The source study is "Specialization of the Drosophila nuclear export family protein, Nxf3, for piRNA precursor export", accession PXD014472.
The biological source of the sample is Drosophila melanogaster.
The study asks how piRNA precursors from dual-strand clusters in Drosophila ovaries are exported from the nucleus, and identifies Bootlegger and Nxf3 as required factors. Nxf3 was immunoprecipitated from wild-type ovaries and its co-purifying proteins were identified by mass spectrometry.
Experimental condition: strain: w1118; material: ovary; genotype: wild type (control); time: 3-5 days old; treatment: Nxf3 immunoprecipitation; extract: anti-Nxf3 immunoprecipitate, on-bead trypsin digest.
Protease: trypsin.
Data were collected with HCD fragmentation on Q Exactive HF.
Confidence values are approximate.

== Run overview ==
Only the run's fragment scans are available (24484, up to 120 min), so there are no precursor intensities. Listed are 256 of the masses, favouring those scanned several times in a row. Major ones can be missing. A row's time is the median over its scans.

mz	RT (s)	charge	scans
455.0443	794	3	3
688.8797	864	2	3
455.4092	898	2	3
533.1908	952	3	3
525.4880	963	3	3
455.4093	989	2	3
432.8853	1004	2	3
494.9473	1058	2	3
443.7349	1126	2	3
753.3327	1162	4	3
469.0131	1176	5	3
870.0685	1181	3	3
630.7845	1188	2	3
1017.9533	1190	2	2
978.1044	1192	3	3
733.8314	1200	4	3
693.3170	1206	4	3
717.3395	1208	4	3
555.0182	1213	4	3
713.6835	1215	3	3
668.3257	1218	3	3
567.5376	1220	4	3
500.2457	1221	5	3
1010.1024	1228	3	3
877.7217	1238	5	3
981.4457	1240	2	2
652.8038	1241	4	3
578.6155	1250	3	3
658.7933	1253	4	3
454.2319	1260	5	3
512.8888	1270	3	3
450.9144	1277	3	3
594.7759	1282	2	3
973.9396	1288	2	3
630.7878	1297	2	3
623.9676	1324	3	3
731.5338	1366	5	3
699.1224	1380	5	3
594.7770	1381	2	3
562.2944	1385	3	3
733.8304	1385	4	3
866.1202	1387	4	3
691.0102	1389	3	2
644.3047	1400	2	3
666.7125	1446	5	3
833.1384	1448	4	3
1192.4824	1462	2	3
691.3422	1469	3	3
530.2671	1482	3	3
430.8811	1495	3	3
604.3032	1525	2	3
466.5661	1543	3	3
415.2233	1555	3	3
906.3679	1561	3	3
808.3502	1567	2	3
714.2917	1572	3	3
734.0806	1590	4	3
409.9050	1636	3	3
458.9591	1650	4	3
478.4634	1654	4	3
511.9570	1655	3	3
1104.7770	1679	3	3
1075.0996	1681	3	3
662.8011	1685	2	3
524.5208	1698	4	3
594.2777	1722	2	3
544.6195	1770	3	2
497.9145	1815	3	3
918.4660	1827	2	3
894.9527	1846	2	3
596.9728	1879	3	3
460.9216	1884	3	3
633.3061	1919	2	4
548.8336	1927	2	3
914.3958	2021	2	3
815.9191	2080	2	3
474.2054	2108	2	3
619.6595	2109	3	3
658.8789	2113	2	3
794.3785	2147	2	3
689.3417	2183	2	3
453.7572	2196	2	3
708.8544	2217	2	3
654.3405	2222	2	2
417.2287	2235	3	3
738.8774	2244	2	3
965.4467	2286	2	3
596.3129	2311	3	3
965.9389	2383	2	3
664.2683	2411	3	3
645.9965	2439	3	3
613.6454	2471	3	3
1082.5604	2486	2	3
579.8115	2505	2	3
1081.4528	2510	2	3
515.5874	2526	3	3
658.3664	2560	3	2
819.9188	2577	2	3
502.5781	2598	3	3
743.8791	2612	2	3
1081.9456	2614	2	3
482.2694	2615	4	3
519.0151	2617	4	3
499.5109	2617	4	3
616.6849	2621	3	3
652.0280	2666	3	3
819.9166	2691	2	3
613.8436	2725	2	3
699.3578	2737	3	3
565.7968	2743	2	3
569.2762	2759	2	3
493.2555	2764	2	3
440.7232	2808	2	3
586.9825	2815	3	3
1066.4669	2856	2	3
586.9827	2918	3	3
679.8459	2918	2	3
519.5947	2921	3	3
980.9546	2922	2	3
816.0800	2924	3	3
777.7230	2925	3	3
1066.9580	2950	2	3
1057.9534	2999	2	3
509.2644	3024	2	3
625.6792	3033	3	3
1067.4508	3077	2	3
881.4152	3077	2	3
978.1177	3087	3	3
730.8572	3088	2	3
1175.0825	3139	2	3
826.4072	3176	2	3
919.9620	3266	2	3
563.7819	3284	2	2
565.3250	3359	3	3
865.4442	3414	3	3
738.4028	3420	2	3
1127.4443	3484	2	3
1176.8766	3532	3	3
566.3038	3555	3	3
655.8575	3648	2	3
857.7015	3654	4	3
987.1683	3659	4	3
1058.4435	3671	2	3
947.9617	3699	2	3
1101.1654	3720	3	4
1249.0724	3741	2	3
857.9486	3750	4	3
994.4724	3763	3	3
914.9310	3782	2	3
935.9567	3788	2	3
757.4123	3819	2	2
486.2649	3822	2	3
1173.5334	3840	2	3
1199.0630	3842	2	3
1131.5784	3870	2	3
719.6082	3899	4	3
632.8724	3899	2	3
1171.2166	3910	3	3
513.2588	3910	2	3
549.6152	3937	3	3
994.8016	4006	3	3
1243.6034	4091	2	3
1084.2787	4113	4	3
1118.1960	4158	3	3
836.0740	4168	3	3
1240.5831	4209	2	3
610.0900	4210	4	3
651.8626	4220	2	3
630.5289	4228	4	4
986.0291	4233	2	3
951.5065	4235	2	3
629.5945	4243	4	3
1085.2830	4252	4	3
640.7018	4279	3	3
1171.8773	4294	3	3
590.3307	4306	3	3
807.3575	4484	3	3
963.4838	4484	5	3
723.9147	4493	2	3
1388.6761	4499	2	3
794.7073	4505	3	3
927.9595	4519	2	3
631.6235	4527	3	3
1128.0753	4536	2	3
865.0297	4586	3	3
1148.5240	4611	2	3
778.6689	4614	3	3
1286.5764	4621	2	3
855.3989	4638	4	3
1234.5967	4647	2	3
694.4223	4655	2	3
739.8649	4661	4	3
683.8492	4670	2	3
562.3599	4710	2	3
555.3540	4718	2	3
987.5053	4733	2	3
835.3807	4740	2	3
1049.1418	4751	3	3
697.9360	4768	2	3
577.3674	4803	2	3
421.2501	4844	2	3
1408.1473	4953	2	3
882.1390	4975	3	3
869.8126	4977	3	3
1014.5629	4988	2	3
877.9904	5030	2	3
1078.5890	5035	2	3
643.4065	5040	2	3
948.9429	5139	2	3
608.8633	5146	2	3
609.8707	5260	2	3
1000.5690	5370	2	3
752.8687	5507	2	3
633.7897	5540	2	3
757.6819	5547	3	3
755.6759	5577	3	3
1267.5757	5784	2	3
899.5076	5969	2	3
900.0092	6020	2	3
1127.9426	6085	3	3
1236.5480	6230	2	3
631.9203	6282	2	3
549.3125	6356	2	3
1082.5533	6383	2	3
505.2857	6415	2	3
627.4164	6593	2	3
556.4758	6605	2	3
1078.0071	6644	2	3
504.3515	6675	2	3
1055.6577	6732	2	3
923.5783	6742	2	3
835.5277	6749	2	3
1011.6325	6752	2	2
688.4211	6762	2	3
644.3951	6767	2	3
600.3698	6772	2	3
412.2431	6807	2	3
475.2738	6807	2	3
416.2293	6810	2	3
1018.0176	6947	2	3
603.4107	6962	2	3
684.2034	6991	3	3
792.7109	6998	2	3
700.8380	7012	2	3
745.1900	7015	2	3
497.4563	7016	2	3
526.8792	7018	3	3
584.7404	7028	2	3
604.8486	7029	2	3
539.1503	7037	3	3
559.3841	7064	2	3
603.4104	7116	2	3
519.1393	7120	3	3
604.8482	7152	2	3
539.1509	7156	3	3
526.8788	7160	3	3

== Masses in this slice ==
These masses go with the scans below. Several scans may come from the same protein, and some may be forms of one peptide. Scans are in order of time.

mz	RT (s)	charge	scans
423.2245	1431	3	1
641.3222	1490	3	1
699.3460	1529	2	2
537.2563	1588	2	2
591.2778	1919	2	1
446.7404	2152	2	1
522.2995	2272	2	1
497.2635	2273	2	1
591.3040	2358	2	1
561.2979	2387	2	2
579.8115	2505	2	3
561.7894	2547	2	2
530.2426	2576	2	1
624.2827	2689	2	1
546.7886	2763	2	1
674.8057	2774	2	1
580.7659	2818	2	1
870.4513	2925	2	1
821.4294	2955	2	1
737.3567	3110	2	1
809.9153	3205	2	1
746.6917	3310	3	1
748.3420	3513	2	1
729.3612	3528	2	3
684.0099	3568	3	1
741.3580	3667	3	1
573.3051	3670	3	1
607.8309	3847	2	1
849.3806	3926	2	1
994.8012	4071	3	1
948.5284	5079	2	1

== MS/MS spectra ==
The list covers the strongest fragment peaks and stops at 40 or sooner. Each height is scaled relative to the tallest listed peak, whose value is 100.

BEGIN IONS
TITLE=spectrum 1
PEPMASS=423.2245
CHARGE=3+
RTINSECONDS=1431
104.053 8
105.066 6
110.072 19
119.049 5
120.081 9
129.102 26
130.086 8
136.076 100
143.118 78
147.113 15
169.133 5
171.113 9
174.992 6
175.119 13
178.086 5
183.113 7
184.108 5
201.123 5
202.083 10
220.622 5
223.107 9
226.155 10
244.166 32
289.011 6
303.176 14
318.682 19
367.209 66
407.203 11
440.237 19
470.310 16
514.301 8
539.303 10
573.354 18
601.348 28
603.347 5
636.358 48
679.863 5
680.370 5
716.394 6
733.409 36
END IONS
What each peak is:
175.119 y1 +R
303.176 y3 +GA
440.237 y4 +H
220.622 y4^2
539.303 y5 +V
636.358 y6 +P
318.682 y6^2
733.409 y7 +P
367.209 y7^2
171.113 b2 +GL
143.118 a2
202.083 internal-SN
110.072 immonium H
136.076 immonium Y
Hits:
  GLYSNPPVHGAR | 0.99
From: Aspartate aminotransferase (Got2-RA, H5V866)

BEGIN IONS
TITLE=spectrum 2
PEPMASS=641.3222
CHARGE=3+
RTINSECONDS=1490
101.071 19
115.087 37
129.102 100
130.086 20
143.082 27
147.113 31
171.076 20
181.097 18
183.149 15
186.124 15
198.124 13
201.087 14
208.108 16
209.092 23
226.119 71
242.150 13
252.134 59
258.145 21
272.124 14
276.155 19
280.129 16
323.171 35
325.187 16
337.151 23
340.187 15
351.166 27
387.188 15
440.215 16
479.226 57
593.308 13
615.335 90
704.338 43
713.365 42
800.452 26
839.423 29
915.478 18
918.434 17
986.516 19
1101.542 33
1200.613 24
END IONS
What each peak is:
147.113 y1 +K
276.155 y2 +E
615.335 y5 +PIE
800.452 y7 +GK
915.478 y8 +D
986.516 y9 +A
1101.542 y10 +D
1200.613 y11 +V
713.365 y13^2 +PQ
226.119 b2 +QP
129.102 y1-H2O
130.086 y1-NH3
258.145 y2-H2O
387.188 y3-H2O
208.108 b2-H2O
209.092 b2-NH3
280.129 b3-NH3
351.166 b4-NH3
479.226 b5-H2O
704.338 b7-H2O
918.434 b9-H2O
101.071 a1
198.124 a2
115.087 internal-AA-CO
143.082 internal-AA
186.124 internal-GK
201.087 internal-AE
272.124 internal-AAE
325.187 internal-PQV
340.187 internal-PIE
440.215 internal-PQVD
Hits:
  QPAAEPQVDADGKPIEEK | 0.99
From: tRNA (cytosine(34)-C(5))-methyltransferase (Nsun2, Q9W4M9)

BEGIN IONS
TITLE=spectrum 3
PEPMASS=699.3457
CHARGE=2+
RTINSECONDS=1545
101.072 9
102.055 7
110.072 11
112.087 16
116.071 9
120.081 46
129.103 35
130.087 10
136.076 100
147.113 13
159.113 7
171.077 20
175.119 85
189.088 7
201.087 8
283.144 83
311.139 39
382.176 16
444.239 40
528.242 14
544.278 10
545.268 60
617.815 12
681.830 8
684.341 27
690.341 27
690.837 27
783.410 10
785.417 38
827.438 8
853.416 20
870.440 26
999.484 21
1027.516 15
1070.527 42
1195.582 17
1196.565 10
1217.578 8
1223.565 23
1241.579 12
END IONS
What each peak is:
175.119 y1 +R
545.268 y5
444.239 y8^2 +SVR
544.278 y10^2 +AE
617.815 y11^2 +F
311.139 b2 +YF
382.176 b3 +A
853.416 b7
1223.565 b11
528.242 y5-NH3
684.341 y6-NH3
783.410 y7-NH3
870.440 y8-NH3
999.484 y9-NH3
1070.527 y10-NH3
283.144 a2
1195.582 a11
690.341 parent-H2O^2
690.837 parent-NH3^2
201.087 internal-AE
102.055 immonium E
112.087 immonium R-NH3
120.081 immonium F
136.076 immonium Y
Hits:
  YFAESVRPGSER | 0.99
From: Vitellogenin-3 (Yp3, P06607)

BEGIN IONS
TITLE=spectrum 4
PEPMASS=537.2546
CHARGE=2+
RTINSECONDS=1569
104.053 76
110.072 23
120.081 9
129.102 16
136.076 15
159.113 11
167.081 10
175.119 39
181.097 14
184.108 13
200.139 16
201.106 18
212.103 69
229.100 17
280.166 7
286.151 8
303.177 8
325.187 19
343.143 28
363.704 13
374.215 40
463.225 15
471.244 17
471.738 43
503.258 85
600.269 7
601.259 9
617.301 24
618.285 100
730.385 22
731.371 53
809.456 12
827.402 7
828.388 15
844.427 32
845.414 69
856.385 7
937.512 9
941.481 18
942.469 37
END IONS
What each peak is: -
Hits: not identified

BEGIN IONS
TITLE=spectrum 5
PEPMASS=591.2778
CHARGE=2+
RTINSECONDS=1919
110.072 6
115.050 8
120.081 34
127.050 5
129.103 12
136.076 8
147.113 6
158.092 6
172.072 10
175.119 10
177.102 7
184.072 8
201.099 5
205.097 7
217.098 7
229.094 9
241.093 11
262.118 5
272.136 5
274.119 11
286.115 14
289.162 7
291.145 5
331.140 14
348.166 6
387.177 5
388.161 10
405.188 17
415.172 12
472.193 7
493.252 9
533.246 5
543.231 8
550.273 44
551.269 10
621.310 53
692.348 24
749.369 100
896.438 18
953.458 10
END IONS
What each peak is: -
Hits: not identified

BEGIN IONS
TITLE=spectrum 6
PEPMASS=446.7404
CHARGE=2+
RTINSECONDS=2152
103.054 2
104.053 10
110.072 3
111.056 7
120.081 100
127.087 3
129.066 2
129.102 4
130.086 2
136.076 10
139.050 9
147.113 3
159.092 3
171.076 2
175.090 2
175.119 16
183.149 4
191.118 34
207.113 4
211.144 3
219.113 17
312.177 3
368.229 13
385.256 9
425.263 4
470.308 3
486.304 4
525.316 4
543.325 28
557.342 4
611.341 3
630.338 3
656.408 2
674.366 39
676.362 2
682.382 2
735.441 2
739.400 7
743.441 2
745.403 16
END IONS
What each peak is:
175.119 y1 +R
385.256 y3 +PI
486.304 y4 +T
543.325 y5 +G
674.366 y6 +M
745.403 y7 +A
219.113 b2 +FA
368.229 y3-NH3
525.316 y5-H2O
191.118 a2
183.149 internal-PI-CO
211.144 internal-PI
104.053 immonium M
120.081 immonium F
Hits:
  FAMGTPIR | 0.99
From: Vitellogenin-3 (Yp3, P06607)

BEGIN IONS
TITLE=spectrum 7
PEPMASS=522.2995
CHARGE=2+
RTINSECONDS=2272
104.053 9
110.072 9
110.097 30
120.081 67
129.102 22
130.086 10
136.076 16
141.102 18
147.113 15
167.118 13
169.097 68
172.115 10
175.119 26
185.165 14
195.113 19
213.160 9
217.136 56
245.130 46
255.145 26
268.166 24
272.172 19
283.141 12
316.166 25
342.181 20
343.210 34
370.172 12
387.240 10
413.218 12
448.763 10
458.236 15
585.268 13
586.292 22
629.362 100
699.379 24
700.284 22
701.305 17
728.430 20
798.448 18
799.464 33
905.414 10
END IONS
What each peak is:
147.113 y1 +K
629.362 y6
728.430 y7 +V
799.464 y8 +A
448.763 y9^2 +P
245.130 b2 +FP
316.166 b3 +A
129.102 y1-H2O
130.086 y1-NH3
217.136 a2
268.166 internal-PAV
283.141 internal-PAN
370.172 internal-PANS
120.081 immonium F
Hits:
  FPAVPANSLK | 0.99
From: Vitellogenin-3 (Yp3, P06607)

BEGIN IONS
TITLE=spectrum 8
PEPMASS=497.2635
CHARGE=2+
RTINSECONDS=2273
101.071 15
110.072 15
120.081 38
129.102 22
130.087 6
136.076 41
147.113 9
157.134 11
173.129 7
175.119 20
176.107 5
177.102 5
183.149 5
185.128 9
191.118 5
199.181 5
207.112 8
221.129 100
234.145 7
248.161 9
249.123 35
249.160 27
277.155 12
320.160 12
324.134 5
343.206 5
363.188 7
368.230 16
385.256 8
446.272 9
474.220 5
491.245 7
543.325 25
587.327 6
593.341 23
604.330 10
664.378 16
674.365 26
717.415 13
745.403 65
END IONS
Compared with scan 6, this peptide measures about 101.05 Da heavier. The peaks in common include that scan's y1, y3, y5, y6 and y7. Moved by the same mass: scan 6's b2 to 320.160 (b3 here).
What each peak is:
175.119 y1 +R
385.256 y3 +PI
543.325 y5 +GT
674.365 y6 +M
745.403 y7 +A
249.123 b2 +TF
320.160 b3 +A
368.230 y3-NH3
221.129 a2
120.081 immonium F
Hits:
  TFAMGTPIR | 0.99
From: Vitellogenin-3 (Yp3, P06607)

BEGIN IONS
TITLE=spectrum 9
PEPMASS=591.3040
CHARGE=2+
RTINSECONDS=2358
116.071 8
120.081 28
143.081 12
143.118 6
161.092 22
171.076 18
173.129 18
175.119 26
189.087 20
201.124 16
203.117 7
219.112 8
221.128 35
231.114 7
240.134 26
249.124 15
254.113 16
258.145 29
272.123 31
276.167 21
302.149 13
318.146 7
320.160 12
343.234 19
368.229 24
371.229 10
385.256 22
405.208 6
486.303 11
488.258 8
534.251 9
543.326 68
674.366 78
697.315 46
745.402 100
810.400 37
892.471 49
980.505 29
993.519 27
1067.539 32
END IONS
Compared with scan 8, the neutral mass is about 188.08 Da heavier. Shared peaks include that scan's y1, y3, y5, y6 and y7.
What each peak is:
175.119 y1 +R
385.256 y3 +PI
486.303 y4 +T
543.326 y5 +G
674.366 y6 +M
745.402 y7 +A
892.471 y8 +F
993.519 y9 +T
189.087 b2 +TS
368.229 y3-NH3
488.258 y9-H2O^2
171.076 b2-H2O
272.123 b3-H2O
161.092 a2
219.112 internal-FA
221.128 internal-TF-CO
231.114 internal-TF-H2O
249.124 internal-TF
302.149 internal-TFA-H2O
320.160 internal-TFA
120.081 immonium F
Hits:
  TSTFAMGTPIR | 0.99
From: Vitellogenin-3 (Yp3, P06607)

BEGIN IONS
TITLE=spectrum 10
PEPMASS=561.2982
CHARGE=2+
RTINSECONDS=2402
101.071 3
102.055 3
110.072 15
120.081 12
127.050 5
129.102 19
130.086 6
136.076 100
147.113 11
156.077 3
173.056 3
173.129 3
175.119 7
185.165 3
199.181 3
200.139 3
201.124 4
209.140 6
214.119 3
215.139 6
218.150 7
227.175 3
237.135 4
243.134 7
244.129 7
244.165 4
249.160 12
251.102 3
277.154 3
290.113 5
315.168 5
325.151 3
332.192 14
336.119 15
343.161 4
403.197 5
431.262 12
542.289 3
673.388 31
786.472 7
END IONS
What each peak is:
147.113 y1 +K
218.150 y2 +A
332.192 y3 +N
431.262 y4 +V
673.388 y6 +LE
786.472 y7 +I
173.056 b2 +GD
336.119 b3 +Y
129.102 y1-H2O
130.086 y1-NH3
200.139 y2-H2O
201.124 y2-NH3
315.168 y3-NH3
542.289 y5-H2O
199.181 internal-IL-CO
214.119 internal-VN
215.139 internal-LE-CO
227.175 internal-IL
243.134 internal-LE
249.160 internal-YI-CO
277.154 internal-YI
325.151 internal-EVN-H2O
343.161 internal-EVN
102.055 immonium E
136.076 immonium Y
Hits:
  GDYILEVNAK | 0.99
From: Vitellogenin-3 (Yp3, P06607)

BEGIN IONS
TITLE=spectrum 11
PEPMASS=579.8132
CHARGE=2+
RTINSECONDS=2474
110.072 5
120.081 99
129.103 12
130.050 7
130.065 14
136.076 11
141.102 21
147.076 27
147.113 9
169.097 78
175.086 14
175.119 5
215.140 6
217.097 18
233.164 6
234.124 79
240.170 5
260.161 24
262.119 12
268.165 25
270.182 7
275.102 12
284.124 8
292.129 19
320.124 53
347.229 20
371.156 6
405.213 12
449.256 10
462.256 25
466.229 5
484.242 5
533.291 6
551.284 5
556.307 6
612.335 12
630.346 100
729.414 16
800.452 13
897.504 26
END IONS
What each peak is:
147.113 y1 +K
347.229 y3 +SL
462.256 y4 +N[Deamidated]
533.291 y5 +A
630.346 y6 +P
729.414 y7 +V
800.452 y8 +A
897.504 y9 +P
449.256 y9^2
262.119 b2 +NF
129.103 y1-H2O
612.335 y6-H2O
234.124 a2
141.102 internal-PA-CO
169.097 internal-PA
268.165 internal-PAV
284.124 internal-PAN[Deamidated]
371.156 internal-PAN[Deamidated]S
484.242 internal-PAN[Deamidated]SL
551.284 internal-PAVPAN[Deamidated]
120.081 immonium F
Hits:
  NFPAVPAN[Deamidated]SLK | 0.99
From: Vitellogenin-3 (Yp3, P06607)

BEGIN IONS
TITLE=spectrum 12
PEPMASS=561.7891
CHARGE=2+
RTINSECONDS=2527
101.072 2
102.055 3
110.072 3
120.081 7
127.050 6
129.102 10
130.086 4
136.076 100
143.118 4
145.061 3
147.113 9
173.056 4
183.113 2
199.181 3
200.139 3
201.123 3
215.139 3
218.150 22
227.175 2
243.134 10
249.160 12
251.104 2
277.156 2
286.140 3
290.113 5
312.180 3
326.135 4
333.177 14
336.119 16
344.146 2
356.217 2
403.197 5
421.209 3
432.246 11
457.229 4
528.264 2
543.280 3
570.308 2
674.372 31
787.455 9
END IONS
Relative to scan 10, the neutral mass is about 0.98 Da heavier. The peaks in common include that scan's b2, b3, y1 and y2. Moved by the same mass: scan 10's y3 to 333.177, y4 to 432.246, y6 to 674.372, y7 to 787.455.
What each peak is:
147.113 y1 +K
218.150 y2 +A
333.177 y3 +N[Deamidated]
432.246 y4 +V
674.372 y6 +LE
787.455 y7 +I
173.056 b2 +GD
336.119 b3 +Y
129.102 y1-H2O
130.086 y1-NH3
200.139 y2-H2O
201.123 y2-NH3
543.280 y5-H2O
145.061 a2
199.181 internal-IL-CO
215.139 internal-LE-CO
227.175 internal-IL
243.134 internal-LE
249.160 internal-YI-CO
277.156 internal-YI
286.140 internal-VN[Deamidated]A
326.135 internal-EVN[Deamidated]-H2O
344.146 internal-EVN[Deamidated]
356.217 internal-ILE
457.229 internal-LEVN[Deamidated]
102.055 immonium E
136.076 immonium Y
Hits:
  GDYILEVN[Deamidated]AK | 0.99
From: Vitellogenin-3 (Yp3, P06607)

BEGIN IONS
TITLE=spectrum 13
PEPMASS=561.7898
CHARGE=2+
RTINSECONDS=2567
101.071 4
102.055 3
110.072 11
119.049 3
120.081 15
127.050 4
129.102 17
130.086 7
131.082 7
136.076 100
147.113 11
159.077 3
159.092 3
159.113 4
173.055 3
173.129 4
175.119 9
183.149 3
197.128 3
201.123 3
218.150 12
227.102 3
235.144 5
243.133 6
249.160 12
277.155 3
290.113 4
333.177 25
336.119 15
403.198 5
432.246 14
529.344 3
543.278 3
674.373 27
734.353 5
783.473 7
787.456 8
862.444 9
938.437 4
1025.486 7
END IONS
The same precursor as scan 12. The peaks in common include scan 12's b2, b3, y1, y2, y3, y4, y6 and y7.
What each peak is:
147.113 y1 +K
218.150 y2 +A
333.177 y3 +N[Deamidated]
432.246 y4 +V
674.373 y6 +LE
787.456 y7 +I
173.055 b2 +GD
336.119 b3 +Y
129.102 y1-H2O
130.086 y1-NH3
201.123 y2-NH3
543.278 y5-H2O
243.133 internal-LE
249.160 internal-YI-CO
277.155 internal-YI
102.055 immonium E
136.076 immonium Y
Hits:
  GDYILEVN[Deamidated]AK | 0.99
From: Vitellogenin-3 (Yp3, P06607)

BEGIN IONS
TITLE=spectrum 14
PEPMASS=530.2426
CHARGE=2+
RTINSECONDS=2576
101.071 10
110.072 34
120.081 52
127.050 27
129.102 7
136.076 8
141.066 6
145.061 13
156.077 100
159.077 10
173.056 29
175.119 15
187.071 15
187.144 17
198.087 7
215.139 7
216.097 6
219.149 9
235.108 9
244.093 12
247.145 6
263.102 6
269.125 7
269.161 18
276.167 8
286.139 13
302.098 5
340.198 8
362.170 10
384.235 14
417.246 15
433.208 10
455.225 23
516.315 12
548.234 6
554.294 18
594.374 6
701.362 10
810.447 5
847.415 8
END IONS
What each peak is:
156.077 y1 +H
269.161 y2 +I
340.198 y3 +A
455.225 y4 +D
554.294 y5 +V
701.362 y6 +F
173.056 b2 +GD
244.093 b3 +A
145.061 a2
216.097 a3
159.077 internal-DA-CO
187.071 internal-DA
219.149 internal-FV-CO
235.108 internal-DF-CO
247.145 internal-FV
263.102 internal-DF
286.139 internal-VDA
302.098 internal-DAD
362.170 internal-DFV
433.208 internal-ADFV
110.072 immonium H
120.081 immonium F
Hits:
  GDADFVDAIH | 0.99
From: Vitellogenin-3 (Yp3, P06607) (or a close relative)

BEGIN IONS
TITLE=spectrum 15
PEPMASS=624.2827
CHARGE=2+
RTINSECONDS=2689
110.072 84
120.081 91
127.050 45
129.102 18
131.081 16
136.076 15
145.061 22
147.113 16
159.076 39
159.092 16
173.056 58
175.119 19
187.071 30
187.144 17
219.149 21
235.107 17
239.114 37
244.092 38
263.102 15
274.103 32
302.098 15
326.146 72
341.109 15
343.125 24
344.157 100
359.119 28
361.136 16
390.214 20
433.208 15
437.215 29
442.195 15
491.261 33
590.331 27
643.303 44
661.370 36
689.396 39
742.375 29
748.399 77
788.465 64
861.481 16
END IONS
Relative to scan 14, this peptide measures about 188.08 Da heavier. Recurring here: that scan's b2 and b3. Shifted by that mass: that scan's y1 to 344.157 (y3 here), y4 to 643.303 (y6 here), y5 to 742.375 (y7 here).
What each peak is:
344.157 y3 +HTS
643.303 y6 +DAI
742.375 y7 +V
173.056 b2 +GD
244.092 b3 +A
359.119 b4 +D
326.146 y3-H2O
341.109 b4-H2O
145.061 a2
159.076 internal-DA-CO
187.071 internal-DA
235.107 internal-DF-CO
239.114 internal-HT
263.102 internal-DF
302.098 internal-DAD
433.208 internal-ADFV
437.215 internal-DAIH
110.072 immonium H
120.081 immonium F
Hits:
  GDADFVDAIHTS | 0.99
From: Vitellogenin-3 (Yp3, P06607) (or a close relative)

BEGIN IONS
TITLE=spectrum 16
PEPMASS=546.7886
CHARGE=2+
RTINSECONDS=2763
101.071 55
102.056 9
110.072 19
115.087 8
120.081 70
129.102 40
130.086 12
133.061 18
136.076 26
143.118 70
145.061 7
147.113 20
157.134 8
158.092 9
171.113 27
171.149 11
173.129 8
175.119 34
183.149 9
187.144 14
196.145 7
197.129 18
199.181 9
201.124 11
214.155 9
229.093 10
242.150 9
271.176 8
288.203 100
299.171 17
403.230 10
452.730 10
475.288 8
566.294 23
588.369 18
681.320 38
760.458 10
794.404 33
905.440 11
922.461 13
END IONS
What each peak is:
175.119 y1 +R
288.203 y2 +L
403.230 y3 +D
566.294 y4 +Y
681.320 y5 +D
794.404 y6 +I
922.461 y7 +Q
171.113 b2 +GL
299.171 b3 +Q
158.092 y1-NH3
905.440 y7-NH3
452.730 y7-H2O^2
143.118 a2
271.176 a3
214.155 internal-LQ-CO
242.150 internal-LQ
101.071 immonium Q
136.076 immonium Y
Hits:
  GLQIDYDLR | 0.99
From: Vitellogenin-3 (Yp3, P06607)

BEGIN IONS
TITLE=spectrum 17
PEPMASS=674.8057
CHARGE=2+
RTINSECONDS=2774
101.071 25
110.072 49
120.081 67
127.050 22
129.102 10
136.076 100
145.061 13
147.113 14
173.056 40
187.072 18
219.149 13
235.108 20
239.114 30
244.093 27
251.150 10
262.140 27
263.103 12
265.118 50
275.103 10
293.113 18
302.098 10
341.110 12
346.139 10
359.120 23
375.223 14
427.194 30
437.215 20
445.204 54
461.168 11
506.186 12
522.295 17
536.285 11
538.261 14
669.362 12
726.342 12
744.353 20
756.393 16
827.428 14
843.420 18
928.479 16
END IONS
Against scan 15, the neutral mass is about 101.05 Da heavier. Shared peaks include that scan's b2, b3 and b4. Shifted by that mass: scan 15's y3 to 445.204 (y4 here), y6 to 744.353 (y7 here), y7 to 843.420 (y8 here).
What each peak is:
445.204 y4
744.353 y7 +DAI
843.420 y8 +V
173.056 b2 +GD
244.093 b3 +A
359.120 b4 +D
506.186 b5 +F
427.194 y4-H2O
726.342 y7-H2O
341.110 b4-H2O
145.061 a2
187.072 internal-DA
235.108 internal-DF-CO
239.114 internal-HT
251.150 internal-IH
263.103 internal-DF
302.098 internal-DAD
437.215 internal-DAIH
110.072 immonium H
120.081 immonium F
Hits:
  GDADFVDAIHTST | 0.99
From: Vitellogenin-3 (Yp3, P06607)

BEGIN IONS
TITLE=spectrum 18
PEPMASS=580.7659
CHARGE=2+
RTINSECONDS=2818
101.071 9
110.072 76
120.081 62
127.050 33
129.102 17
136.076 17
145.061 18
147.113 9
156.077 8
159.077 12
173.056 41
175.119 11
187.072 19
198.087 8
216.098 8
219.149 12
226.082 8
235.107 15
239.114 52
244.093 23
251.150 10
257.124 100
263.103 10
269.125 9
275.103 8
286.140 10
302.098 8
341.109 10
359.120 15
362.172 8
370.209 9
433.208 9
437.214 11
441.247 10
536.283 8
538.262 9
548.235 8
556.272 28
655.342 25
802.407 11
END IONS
Against scan 15, this peptide measures about 87.03 Da lighter. The peaks in common include that scan's b2, b3 and b4. Moved by the same mass: scan 15's y3 to 257.124 (y2 here), y6 to 556.272 (y5 here), y7 to 655.342 (y6 here).
What each peak is:
257.124 y2 +HT
370.209 y3 +I
441.247 y4 +A
556.272 y5 +D
655.342 y6 +V
802.407 y7 +F
173.056 b2 +GD
244.093 b3 +A
359.120 b4 +D
239.114 y2-H2O
538.262 y5-H2O
226.082 b3-H2O
341.109 b4-H2O
145.061 a2
216.098 a3
159.077 internal-DA-CO
187.072 internal-DA
235.107 internal-DF-CO
251.150 internal-IH
263.103 internal-DF
286.140 internal-VDA
302.098 internal-DAD
362.172 internal-DFV
433.208 internal-ADFV
437.214 internal-DAIH
110.072 immonium H
120.081 immonium F
Hits:
  GDADFVDAIHT | 0.99
From: Vitellogenin-3 (Yp3, P06607) (or a close relative)

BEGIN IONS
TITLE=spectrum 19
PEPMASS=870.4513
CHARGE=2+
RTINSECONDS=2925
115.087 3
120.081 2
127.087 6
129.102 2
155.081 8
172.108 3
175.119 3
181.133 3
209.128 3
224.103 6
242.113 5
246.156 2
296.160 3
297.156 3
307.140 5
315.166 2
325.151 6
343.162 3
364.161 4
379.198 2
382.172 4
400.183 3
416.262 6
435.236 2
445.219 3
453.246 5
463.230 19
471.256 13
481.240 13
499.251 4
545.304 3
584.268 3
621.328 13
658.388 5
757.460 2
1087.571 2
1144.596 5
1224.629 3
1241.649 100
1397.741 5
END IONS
What each peak is:
175.119 y1 +R
246.156 y2 +A
416.262 y4 +AV
545.304 y5 +E
658.388 y6 +I
757.460 y7 +V
1087.571 y10 +SEN
1144.596 y11 +G
1241.649 y12 +P
621.328 y12^2
1397.741 y14 +GV
155.081 b2 +GP
242.113 b3 +S
343.162 b4 +T
400.183 b5 +G
499.251 b6 +V
1224.629 y12-NH3
224.103 b3-H2O
325.151 b4-H2O
382.172 b5-H2O
481.240 b6-H2O
127.087 a2
315.166 a4
471.256 a6
584.268 internal-PGSENV
Hits:
  GPSTGVPGSENVIEAVAR | 0.99
From: Vitellogenin-3 (Yp3, P06607)

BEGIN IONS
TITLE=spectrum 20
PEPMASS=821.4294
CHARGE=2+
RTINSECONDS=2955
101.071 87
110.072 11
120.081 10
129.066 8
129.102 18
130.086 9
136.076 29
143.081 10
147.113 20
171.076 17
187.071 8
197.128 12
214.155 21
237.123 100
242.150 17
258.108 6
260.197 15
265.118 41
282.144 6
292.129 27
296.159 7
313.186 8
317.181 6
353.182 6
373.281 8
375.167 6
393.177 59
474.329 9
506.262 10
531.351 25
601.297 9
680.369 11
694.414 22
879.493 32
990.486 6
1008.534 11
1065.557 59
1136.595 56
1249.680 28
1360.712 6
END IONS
What each peak is:
147.113 y1 +K
260.197 y2 +L
373.281 y3 +L
474.329 y4 +T
531.351 y5 +G
694.414 y6 +Y
879.493 y8 +GQ
1008.534 y9 +E
1065.557 y10 +G
1136.595 y11 +A
1249.680 y12 +L
265.118 b2 +TY
393.177 b3 +Q
506.262 b4 +L
129.102 y1-H2O
130.086 y1-NH3
1360.712 y13-NH3
680.369 y13-H2O^2
375.167 b3-H2O
237.123 a2
129.066 internal-AG
187.071 internal-GE
214.155 internal-QL-CO
242.150 internal-QL
258.108 internal-AGE
292.129 internal-YQ
313.186 internal-QLA
101.071 immonium Q
136.076 immonium Y
Hits:
  TYQLAGEGQYGTLLK | 0.99
From: 26-29kD-proteinase (CtsK1, Q9V3U6)

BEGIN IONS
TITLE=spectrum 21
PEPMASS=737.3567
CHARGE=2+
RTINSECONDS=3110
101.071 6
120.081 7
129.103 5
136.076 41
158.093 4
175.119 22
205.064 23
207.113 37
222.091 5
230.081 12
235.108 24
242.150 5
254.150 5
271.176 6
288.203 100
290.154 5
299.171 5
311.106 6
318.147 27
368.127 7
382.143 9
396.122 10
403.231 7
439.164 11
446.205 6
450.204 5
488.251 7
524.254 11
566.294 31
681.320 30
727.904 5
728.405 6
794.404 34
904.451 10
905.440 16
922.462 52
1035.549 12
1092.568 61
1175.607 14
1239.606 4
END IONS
Against scan 16, this peptide measures about 381.14 Da heavier. Recurring here: that scan's y1, y2, y3, y4, y5, y6 and y7.
What each peak is:
175.119 y1 +R
288.203 y2 +L
403.231 y3 +D
566.294 y4 +Y
681.320 y5 +D
794.404 y6 +I
922.462 y7 +Q
1035.549 y8 +L
1092.568 y9 +G
1239.606 y10 +M[Oxidation]
235.108 b2 +AY
382.143 b3 +M[Oxidation]
439.164 b4 +G
158.093 y1-NH3
271.176 y2-NH3
904.451 y7-H2O
905.440 y7-NH3
1175.607 y10-CH4SO
318.147 b3-CH4SO
488.251 b5-CH4SO
207.113 a2
205.064 internal-M[Oxidation]G
242.150 internal-LQ
299.171 internal-GLQ
311.106 internal-YM[Oxidation]
368.127 internal-YM[Oxidation]G
446.205 internal-M[Oxidation]GLQ
101.071 immonium Q
136.076 immonium Y
Hits:
  AYM[Oxidation]GLQIDYDLR | 0.99
From: Vitellogenin-3 (Yp3, P06607)

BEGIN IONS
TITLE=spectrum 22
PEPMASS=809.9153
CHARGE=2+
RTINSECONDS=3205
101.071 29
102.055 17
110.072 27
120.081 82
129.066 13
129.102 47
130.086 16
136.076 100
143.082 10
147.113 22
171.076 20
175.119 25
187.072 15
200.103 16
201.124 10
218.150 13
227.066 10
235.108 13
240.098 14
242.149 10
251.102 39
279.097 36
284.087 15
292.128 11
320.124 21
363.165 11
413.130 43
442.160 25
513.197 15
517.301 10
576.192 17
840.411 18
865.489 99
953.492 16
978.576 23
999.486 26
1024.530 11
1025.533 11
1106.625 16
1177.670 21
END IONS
What each peak is:
175.119 y1 +R
865.489 y7
978.576 y8 +L
1106.625 y9 +Q
1177.670 y10 +A
279.097 b2 +DY
442.160 b3 +Y
513.197 b4 +A
251.102 a2
200.103 internal-AQ
235.108 internal-YA
242.149 internal-QL
363.165 internal-YAQ
101.071 immonium Q
102.055 immonium E
110.072 immonium H
136.076 immonium Y
Hits:
  DYYAQLPTHLLER | 0.99
From: GH11113p (Galk, Q95U34)

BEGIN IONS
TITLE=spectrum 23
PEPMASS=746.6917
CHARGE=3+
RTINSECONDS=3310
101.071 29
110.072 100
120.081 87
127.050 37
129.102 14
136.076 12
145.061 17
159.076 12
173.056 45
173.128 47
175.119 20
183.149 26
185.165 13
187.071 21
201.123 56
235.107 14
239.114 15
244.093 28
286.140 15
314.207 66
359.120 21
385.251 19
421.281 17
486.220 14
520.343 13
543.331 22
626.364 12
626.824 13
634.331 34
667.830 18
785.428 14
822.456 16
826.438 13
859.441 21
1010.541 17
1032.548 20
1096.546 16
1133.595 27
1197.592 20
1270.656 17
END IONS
Relative to scan 17, the neutral mass is about 889.46 Da heavier. Recurring here: that scan's b2, b3 and b4.
What each peak is:
175.119 y1 +R
385.251 y3 +PI
543.331 y5 +GT
1096.546 y10
1197.592 y11 +T
667.830 y12^2 +H
173.056 b2 +GD
244.093 b3 +A
359.120 b4 +D
626.364 y6-CH4SO
1032.548 y10-CH4SO
1133.595 y11-CH4SO
1270.656 y12-CH4SO
145.061 a2
286.140 internal-VDA
110.072 immonium H
120.081 immonium F
Hits:
  GDADFVDAIHTSTFAM[Oxidation]GTPIR | 0.90
From: Vitellogenin-3 (Yp3, P06607)

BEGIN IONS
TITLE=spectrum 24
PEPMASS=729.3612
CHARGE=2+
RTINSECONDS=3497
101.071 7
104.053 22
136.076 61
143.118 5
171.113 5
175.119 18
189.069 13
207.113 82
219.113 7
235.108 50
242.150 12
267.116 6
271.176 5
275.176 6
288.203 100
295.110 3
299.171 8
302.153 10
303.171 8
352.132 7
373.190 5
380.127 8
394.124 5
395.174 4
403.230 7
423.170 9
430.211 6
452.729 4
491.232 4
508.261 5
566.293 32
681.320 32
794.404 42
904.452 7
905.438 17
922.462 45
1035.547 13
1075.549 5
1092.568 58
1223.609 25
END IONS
Against scan 21, this peptide measures about 15.99 Da lighter. Recurring here: that scan's y2, y3, y4, y5, y6, y7, y8 and y9. Shifted by that mass: scan 21's b4 to 423.170, y10 to 1223.609.
What each peak is:
175.119 y1 +R
288.203 y2 +L
403.230 y3 +D
566.293 y4 +Y
681.320 y5 +D
794.404 y6 +I
922.462 y7 +Q
1035.547 y8 +L
1092.568 y9 +G
1223.609 y10 +M
235.108 b2 +AY
423.170 b4 +MG
271.176 y2-NH3
904.452 y7-H2O
905.438 y7-NH3
452.729 y7-H2O^2
1075.549 y9-NH3
207.113 a2
395.174 a4
143.118 internal-GL-CO
171.113 internal-GL
189.069 internal-MG
242.150 internal-LQ
267.116 internal-YM-CO
295.110 internal-YM
299.171 internal-GLQ
302.153 internal-MGL
352.132 internal-YMG
394.124 internal-DYD
430.211 internal-MGLQ
101.071 immonium Q
104.053 immonium M
136.076 immonium Y
Hits:
  AYMGLQIDYDLR | 0.99
From: Vitellogenin-3 (Yp3, P06607)

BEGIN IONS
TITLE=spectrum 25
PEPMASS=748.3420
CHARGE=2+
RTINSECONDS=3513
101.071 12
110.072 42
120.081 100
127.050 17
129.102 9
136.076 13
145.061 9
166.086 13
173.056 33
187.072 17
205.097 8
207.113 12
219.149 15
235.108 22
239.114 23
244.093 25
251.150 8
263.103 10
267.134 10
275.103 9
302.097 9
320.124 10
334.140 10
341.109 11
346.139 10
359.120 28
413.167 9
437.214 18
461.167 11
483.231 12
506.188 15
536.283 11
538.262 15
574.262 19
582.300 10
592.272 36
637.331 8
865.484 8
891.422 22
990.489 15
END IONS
Against scan 17, this peptide measures about 147.07 Da heavier. Shared peaks include that scan's b2, b3, b4 and b5. Moved by the same mass: that scan's y4 to 592.272 (y5 here), y7 to 891.422 (y8 here), y8 to 990.489 (y9 here).
What each peak is:
166.086 y1 +F
267.134 y2 +T
592.272 y5 +HTS
891.422 y8 +DAI
990.489 y9 +V
173.056 b2 +GD
244.093 b3 +A
359.120 b4 +D
506.188 b5 +F
574.262 y5-H2O
341.109 b4-H2O
145.061 a2
187.072 internal-DA
235.108 internal-DF-CO
239.114 internal-HT
251.150 internal-IH
263.103 internal-DF
302.097 internal-DAD
334.140 internal-ADF
437.214 internal-DAIH
110.072 immonium H
120.081 immonium F
Hits:
  GDADFVDAIHTSTF | 0.99
From: Vitellogenin-3 (Yp3, P06607)

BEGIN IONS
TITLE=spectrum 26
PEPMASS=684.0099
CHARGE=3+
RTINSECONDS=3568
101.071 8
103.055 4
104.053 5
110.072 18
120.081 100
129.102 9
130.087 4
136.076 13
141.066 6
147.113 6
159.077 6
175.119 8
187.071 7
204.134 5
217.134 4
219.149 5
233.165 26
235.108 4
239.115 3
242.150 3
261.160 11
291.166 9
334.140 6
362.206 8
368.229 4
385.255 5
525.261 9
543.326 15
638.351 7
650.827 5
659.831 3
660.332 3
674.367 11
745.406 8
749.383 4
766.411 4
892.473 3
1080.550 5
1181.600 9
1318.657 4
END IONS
Against scan 9, the neutral mass is about 868.41 Da heavier. The peaks in common include that scan's y1, y3, y5, y6, y7 and y8.
What each peak is:
175.119 y1 +R
385.255 y3 +PI
543.326 y5 +GT
674.367 y6 +M
745.406 y7 +A
892.473 y8 +F
1080.550 y10 +ST
1181.600 y11 +T
1318.657 y12 +H
659.831 y12^2
660.332 y18^3
187.071 b2 +AD
334.140 b3 +F
368.229 y3-NH3
650.827 y12-H2O^2
159.077 a2
239.115 internal-HT
104.053 immonium M
110.072 immonium H
120.081 immonium F
Hits:
  ADFVDAIHTSTFAMGTPIR | 0.99
From: Vitellogenin-3 (Yp3, P06607)

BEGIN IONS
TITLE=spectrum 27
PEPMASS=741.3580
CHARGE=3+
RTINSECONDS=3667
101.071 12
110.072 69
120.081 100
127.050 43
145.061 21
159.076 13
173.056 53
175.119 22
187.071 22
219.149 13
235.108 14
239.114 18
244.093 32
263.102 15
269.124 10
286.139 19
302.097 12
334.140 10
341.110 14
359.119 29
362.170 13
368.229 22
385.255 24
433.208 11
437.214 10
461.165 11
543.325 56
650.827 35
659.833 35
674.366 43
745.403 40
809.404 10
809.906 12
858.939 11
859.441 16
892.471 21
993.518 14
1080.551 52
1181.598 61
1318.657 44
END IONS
Relative to scan 23, this peptide measures about 16.00 Da lighter. Recurring here: scan 23's b2, b3, b4, y1, y3 and y5. Shifted by that mass, divided by the ion's charge: that scan's y10 to 1080.551, y11 to 1181.598, y12^2 to 659.833.
What each peak is:
175.119 y1 +R
385.255 y3 +PI
543.325 y5 +GT
674.366 y6 +M
745.403 y7 +A
892.471 y8 +F
993.518 y9 +T
1080.551 y10 +S
1181.598 y11 +T
1318.657 y12 +H
659.833 y12^2
809.404 y15^2 +DAI
858.939 y16^2 +V
173.056 b2 +GD
244.093 b3 +A
359.119 b4 +D
368.229 y3-NH3
650.827 y12-H2O^2
341.110 b4-H2O
145.061 a2
159.076 internal-GT
187.071 internal-DA
235.108 internal-DF-CO
239.114 internal-HT
263.102 internal-DF
286.139 internal-VDA
302.097 internal-DAD
334.140 internal-ADF
362.170 internal-DFV
433.208 internal-ADFV
437.214 internal-DAIH
110.072 immonium H
120.081 immonium F
809.906 y15^2 isotope
859.441 y16^2 isotope
Hits:
  GDADFVDAIHTSTFAMGTPIR | 0.99
From: Vitellogenin-3 (Yp3, P06607)

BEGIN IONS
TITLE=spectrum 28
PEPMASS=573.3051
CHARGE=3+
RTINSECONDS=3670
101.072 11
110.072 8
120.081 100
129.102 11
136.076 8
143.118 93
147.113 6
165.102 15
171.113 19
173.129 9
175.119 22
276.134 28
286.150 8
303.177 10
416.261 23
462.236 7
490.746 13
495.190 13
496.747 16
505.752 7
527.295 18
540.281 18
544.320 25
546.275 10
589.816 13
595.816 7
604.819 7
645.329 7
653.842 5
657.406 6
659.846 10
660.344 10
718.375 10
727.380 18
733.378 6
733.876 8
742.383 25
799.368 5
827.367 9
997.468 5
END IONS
What each peak is: -
Hits: unidentified

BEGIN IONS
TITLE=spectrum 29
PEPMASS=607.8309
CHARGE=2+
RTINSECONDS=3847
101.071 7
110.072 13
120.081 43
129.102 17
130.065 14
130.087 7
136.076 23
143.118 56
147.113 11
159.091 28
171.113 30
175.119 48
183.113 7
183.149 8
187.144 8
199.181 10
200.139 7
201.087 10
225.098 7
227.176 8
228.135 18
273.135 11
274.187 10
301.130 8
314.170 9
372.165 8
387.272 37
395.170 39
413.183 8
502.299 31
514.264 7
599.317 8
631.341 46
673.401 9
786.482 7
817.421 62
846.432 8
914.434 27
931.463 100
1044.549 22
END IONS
What each peak is:
175.119 y1 +R
274.187 y2 +V
387.272 y3 +I
502.299 y4 +D
631.341 y5 +E
817.421 y6 +W
931.463 y7 +N
1044.549 y8 +I
171.113 b2 +GL
914.434 y7-NH3
514.264 y8-NH3^2
143.118 a2
599.317 parent-NH3^2
199.181 internal-LI-CO
200.139 internal-IN-CO
227.176 internal-LI
228.135 internal-IN
273.135 internal-NW-CO
301.130 internal-NW
159.091 immonium W
Hits:
  GLINWEDIVR | 0.99
From: GH11113p (Galk, Q95U34)

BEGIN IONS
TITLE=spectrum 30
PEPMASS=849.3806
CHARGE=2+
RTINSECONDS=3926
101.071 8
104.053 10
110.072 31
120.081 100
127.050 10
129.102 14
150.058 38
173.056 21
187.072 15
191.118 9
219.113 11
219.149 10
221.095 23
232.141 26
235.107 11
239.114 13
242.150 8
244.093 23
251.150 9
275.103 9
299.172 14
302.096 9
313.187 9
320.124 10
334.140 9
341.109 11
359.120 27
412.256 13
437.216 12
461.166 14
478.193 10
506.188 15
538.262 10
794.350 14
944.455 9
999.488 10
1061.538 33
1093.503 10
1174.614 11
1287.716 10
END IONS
Relative to scan 25, this peptide measures about 202.08 Da heavier. Shared peaks include that scan's b2, b3, b4 and b5. Shifted by that mass: scan 25's y5 to 794.350 (y7 here), y8 to 1093.503 (y10 here).
What each peak is:
150.058 y1 +M
221.095 y2 +A
794.350 y7
1093.503 y10 +DAI
173.056 b2 +GD
244.093 b3 +A
359.120 b4 +D
506.188 b5 +F
341.109 b4-H2O
478.193 a5
187.072 internal-DA
191.118 internal-FA-CO
219.113 internal-FA
239.114 internal-HT
251.150 internal-IH
302.096 internal-DAD
334.140 internal-ADF
437.216 internal-DAIH
104.053 immonium M
110.072 immonium H
120.081 immonium F
Hits:
  GDADFVDAIHTSTFAM | 0.99
From: Vitellogenin-3 (Yp3, P06607)

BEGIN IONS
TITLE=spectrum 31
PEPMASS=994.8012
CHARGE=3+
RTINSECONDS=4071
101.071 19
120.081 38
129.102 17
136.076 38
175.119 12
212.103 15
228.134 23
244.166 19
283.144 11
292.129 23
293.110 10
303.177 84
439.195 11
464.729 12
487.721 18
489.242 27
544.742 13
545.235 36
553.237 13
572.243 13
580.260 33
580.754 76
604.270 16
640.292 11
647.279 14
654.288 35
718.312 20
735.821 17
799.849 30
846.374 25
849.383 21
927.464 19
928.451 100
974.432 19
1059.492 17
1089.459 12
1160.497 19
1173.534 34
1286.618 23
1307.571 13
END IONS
What each peak is: -
Hits: unknown

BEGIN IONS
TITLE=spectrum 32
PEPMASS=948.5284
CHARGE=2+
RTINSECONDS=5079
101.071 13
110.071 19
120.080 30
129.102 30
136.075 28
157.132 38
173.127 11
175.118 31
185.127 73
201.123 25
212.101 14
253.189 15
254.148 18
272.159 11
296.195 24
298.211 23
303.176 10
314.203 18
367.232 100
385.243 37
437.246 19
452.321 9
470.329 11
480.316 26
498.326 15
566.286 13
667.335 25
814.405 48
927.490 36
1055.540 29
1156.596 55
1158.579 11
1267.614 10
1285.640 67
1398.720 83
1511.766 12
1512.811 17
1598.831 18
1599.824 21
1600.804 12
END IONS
What each peak is:
175.118 y1 +R
437.246 y3 +YV
566.286 y4 +E
667.335 y5 +T
814.405 y6 +F
927.490 y7 +L
1055.540 y8 +Q
1156.596 y9 +T
1285.640 y10 +E
1398.720 y11 +I
1598.831 y13 +SI
185.127 b2 +AL
298.211 b3 +L
385.243 b4 +S
498.326 b5 +I
1267.614 y10-H2O
367.232 b4-H2O
480.316 b5-H2O
157.132 a2
470.329 a5
173.127 internal-LS-CO
201.123 internal-LS
296.195 internal-LLS-H2O
314.203 internal-LLS
101.071 immonium Q
120.080 immonium F
136.075 immonium Y
1599.824 y13 isotope
Hits:
  ALLSIIETQLFTEYVR | 0.99
From: tRNA (cytosine(34)-C(5))-methyltransferase (Nsun2, Q9W4M9)

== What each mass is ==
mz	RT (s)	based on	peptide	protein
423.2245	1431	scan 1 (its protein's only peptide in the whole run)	GLYSNPPVHGAR	Got2-RA (rests on one peptide)
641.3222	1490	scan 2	QPAAEPQVDADGKPIEEK	Nsun2
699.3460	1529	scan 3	YFAESVRPGSER	Yp3
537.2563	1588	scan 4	unlabelled	-
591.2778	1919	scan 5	unlabelled	-
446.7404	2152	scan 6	FAMGTPIR	Yp3
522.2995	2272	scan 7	FPAVPANSLK	Yp3
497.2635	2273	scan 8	TFAMGTPIR	Yp3
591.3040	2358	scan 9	TSTFAMGTPIR	Yp3
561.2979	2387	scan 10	GDYILEVNAK	Yp3
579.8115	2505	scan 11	NFPAVPAN[Deamidated]SLK	Yp3
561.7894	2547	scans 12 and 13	GDYILEVN[Deamidated]AK	Yp3
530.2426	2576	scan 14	GDADFVDAIH	Yp3 (or a close relative)
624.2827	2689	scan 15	GDADFVDAIHTS	Yp3 (or a close relative)
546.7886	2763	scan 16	GLQIDYDLR	Yp3
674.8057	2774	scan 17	GDADFVDAIHTST	Yp3
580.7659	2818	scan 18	GDADFVDAIHT	Yp3 (or a close relative)
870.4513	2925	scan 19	GPSTGVPGSENVIEAVAR	Yp3
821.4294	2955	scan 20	TYQLAGEGQYGTLLK	CtsK1
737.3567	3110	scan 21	AYM[Oxidation]GLQIDYDLR	Yp3
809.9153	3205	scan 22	DYYAQLPTHLLER	Galk
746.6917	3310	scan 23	GDADFVDAIHTSTFAM[Oxidation]GTPIR	Yp3
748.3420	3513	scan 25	GDADFVDAIHTSTF	Yp3
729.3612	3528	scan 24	AYMGLQIDYDLR	Yp3
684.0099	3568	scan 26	ADFVDAIHTSTFAMGTPIR	Yp3
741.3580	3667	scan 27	GDADFVDAIHTSTFAMGTPIR	Yp3
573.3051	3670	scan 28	unlabelled	-
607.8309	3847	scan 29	GLINWEDIVR	Galk
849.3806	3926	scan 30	GDADFVDAIHTSTFAM	Yp3
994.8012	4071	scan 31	unlabelled	-
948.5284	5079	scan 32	ALLSIIETQLFTEYVR	Nsun2

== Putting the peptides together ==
- Scans 2 and 32: 2 peptides of tRNA (cytosine(34)-C(5))-methyltransferase (Nsun2, Q9W4M9). These scans cover residues 84-99 and 454-471 of its 746 residues.
- Scans 3, 6, 7, 8, 9, 10, 11, 12, 13, 14, 15, 16, 17, 18, 19, 21, 23, 24, 25, 26, 27 and 30: 18 peptides of Vitellogenin-3 (Yp3, P06607). These scans cover residues 291-311, 321-338, 342-364 and 376-397 of its 420 residues. 3 of the peptides could also come from a close relative.
- Scans 22 and 29: 2 peptides of GH11113p (Galk, Q95U34). These scans cover residues 281-290 and 454-466 of its 490 residues.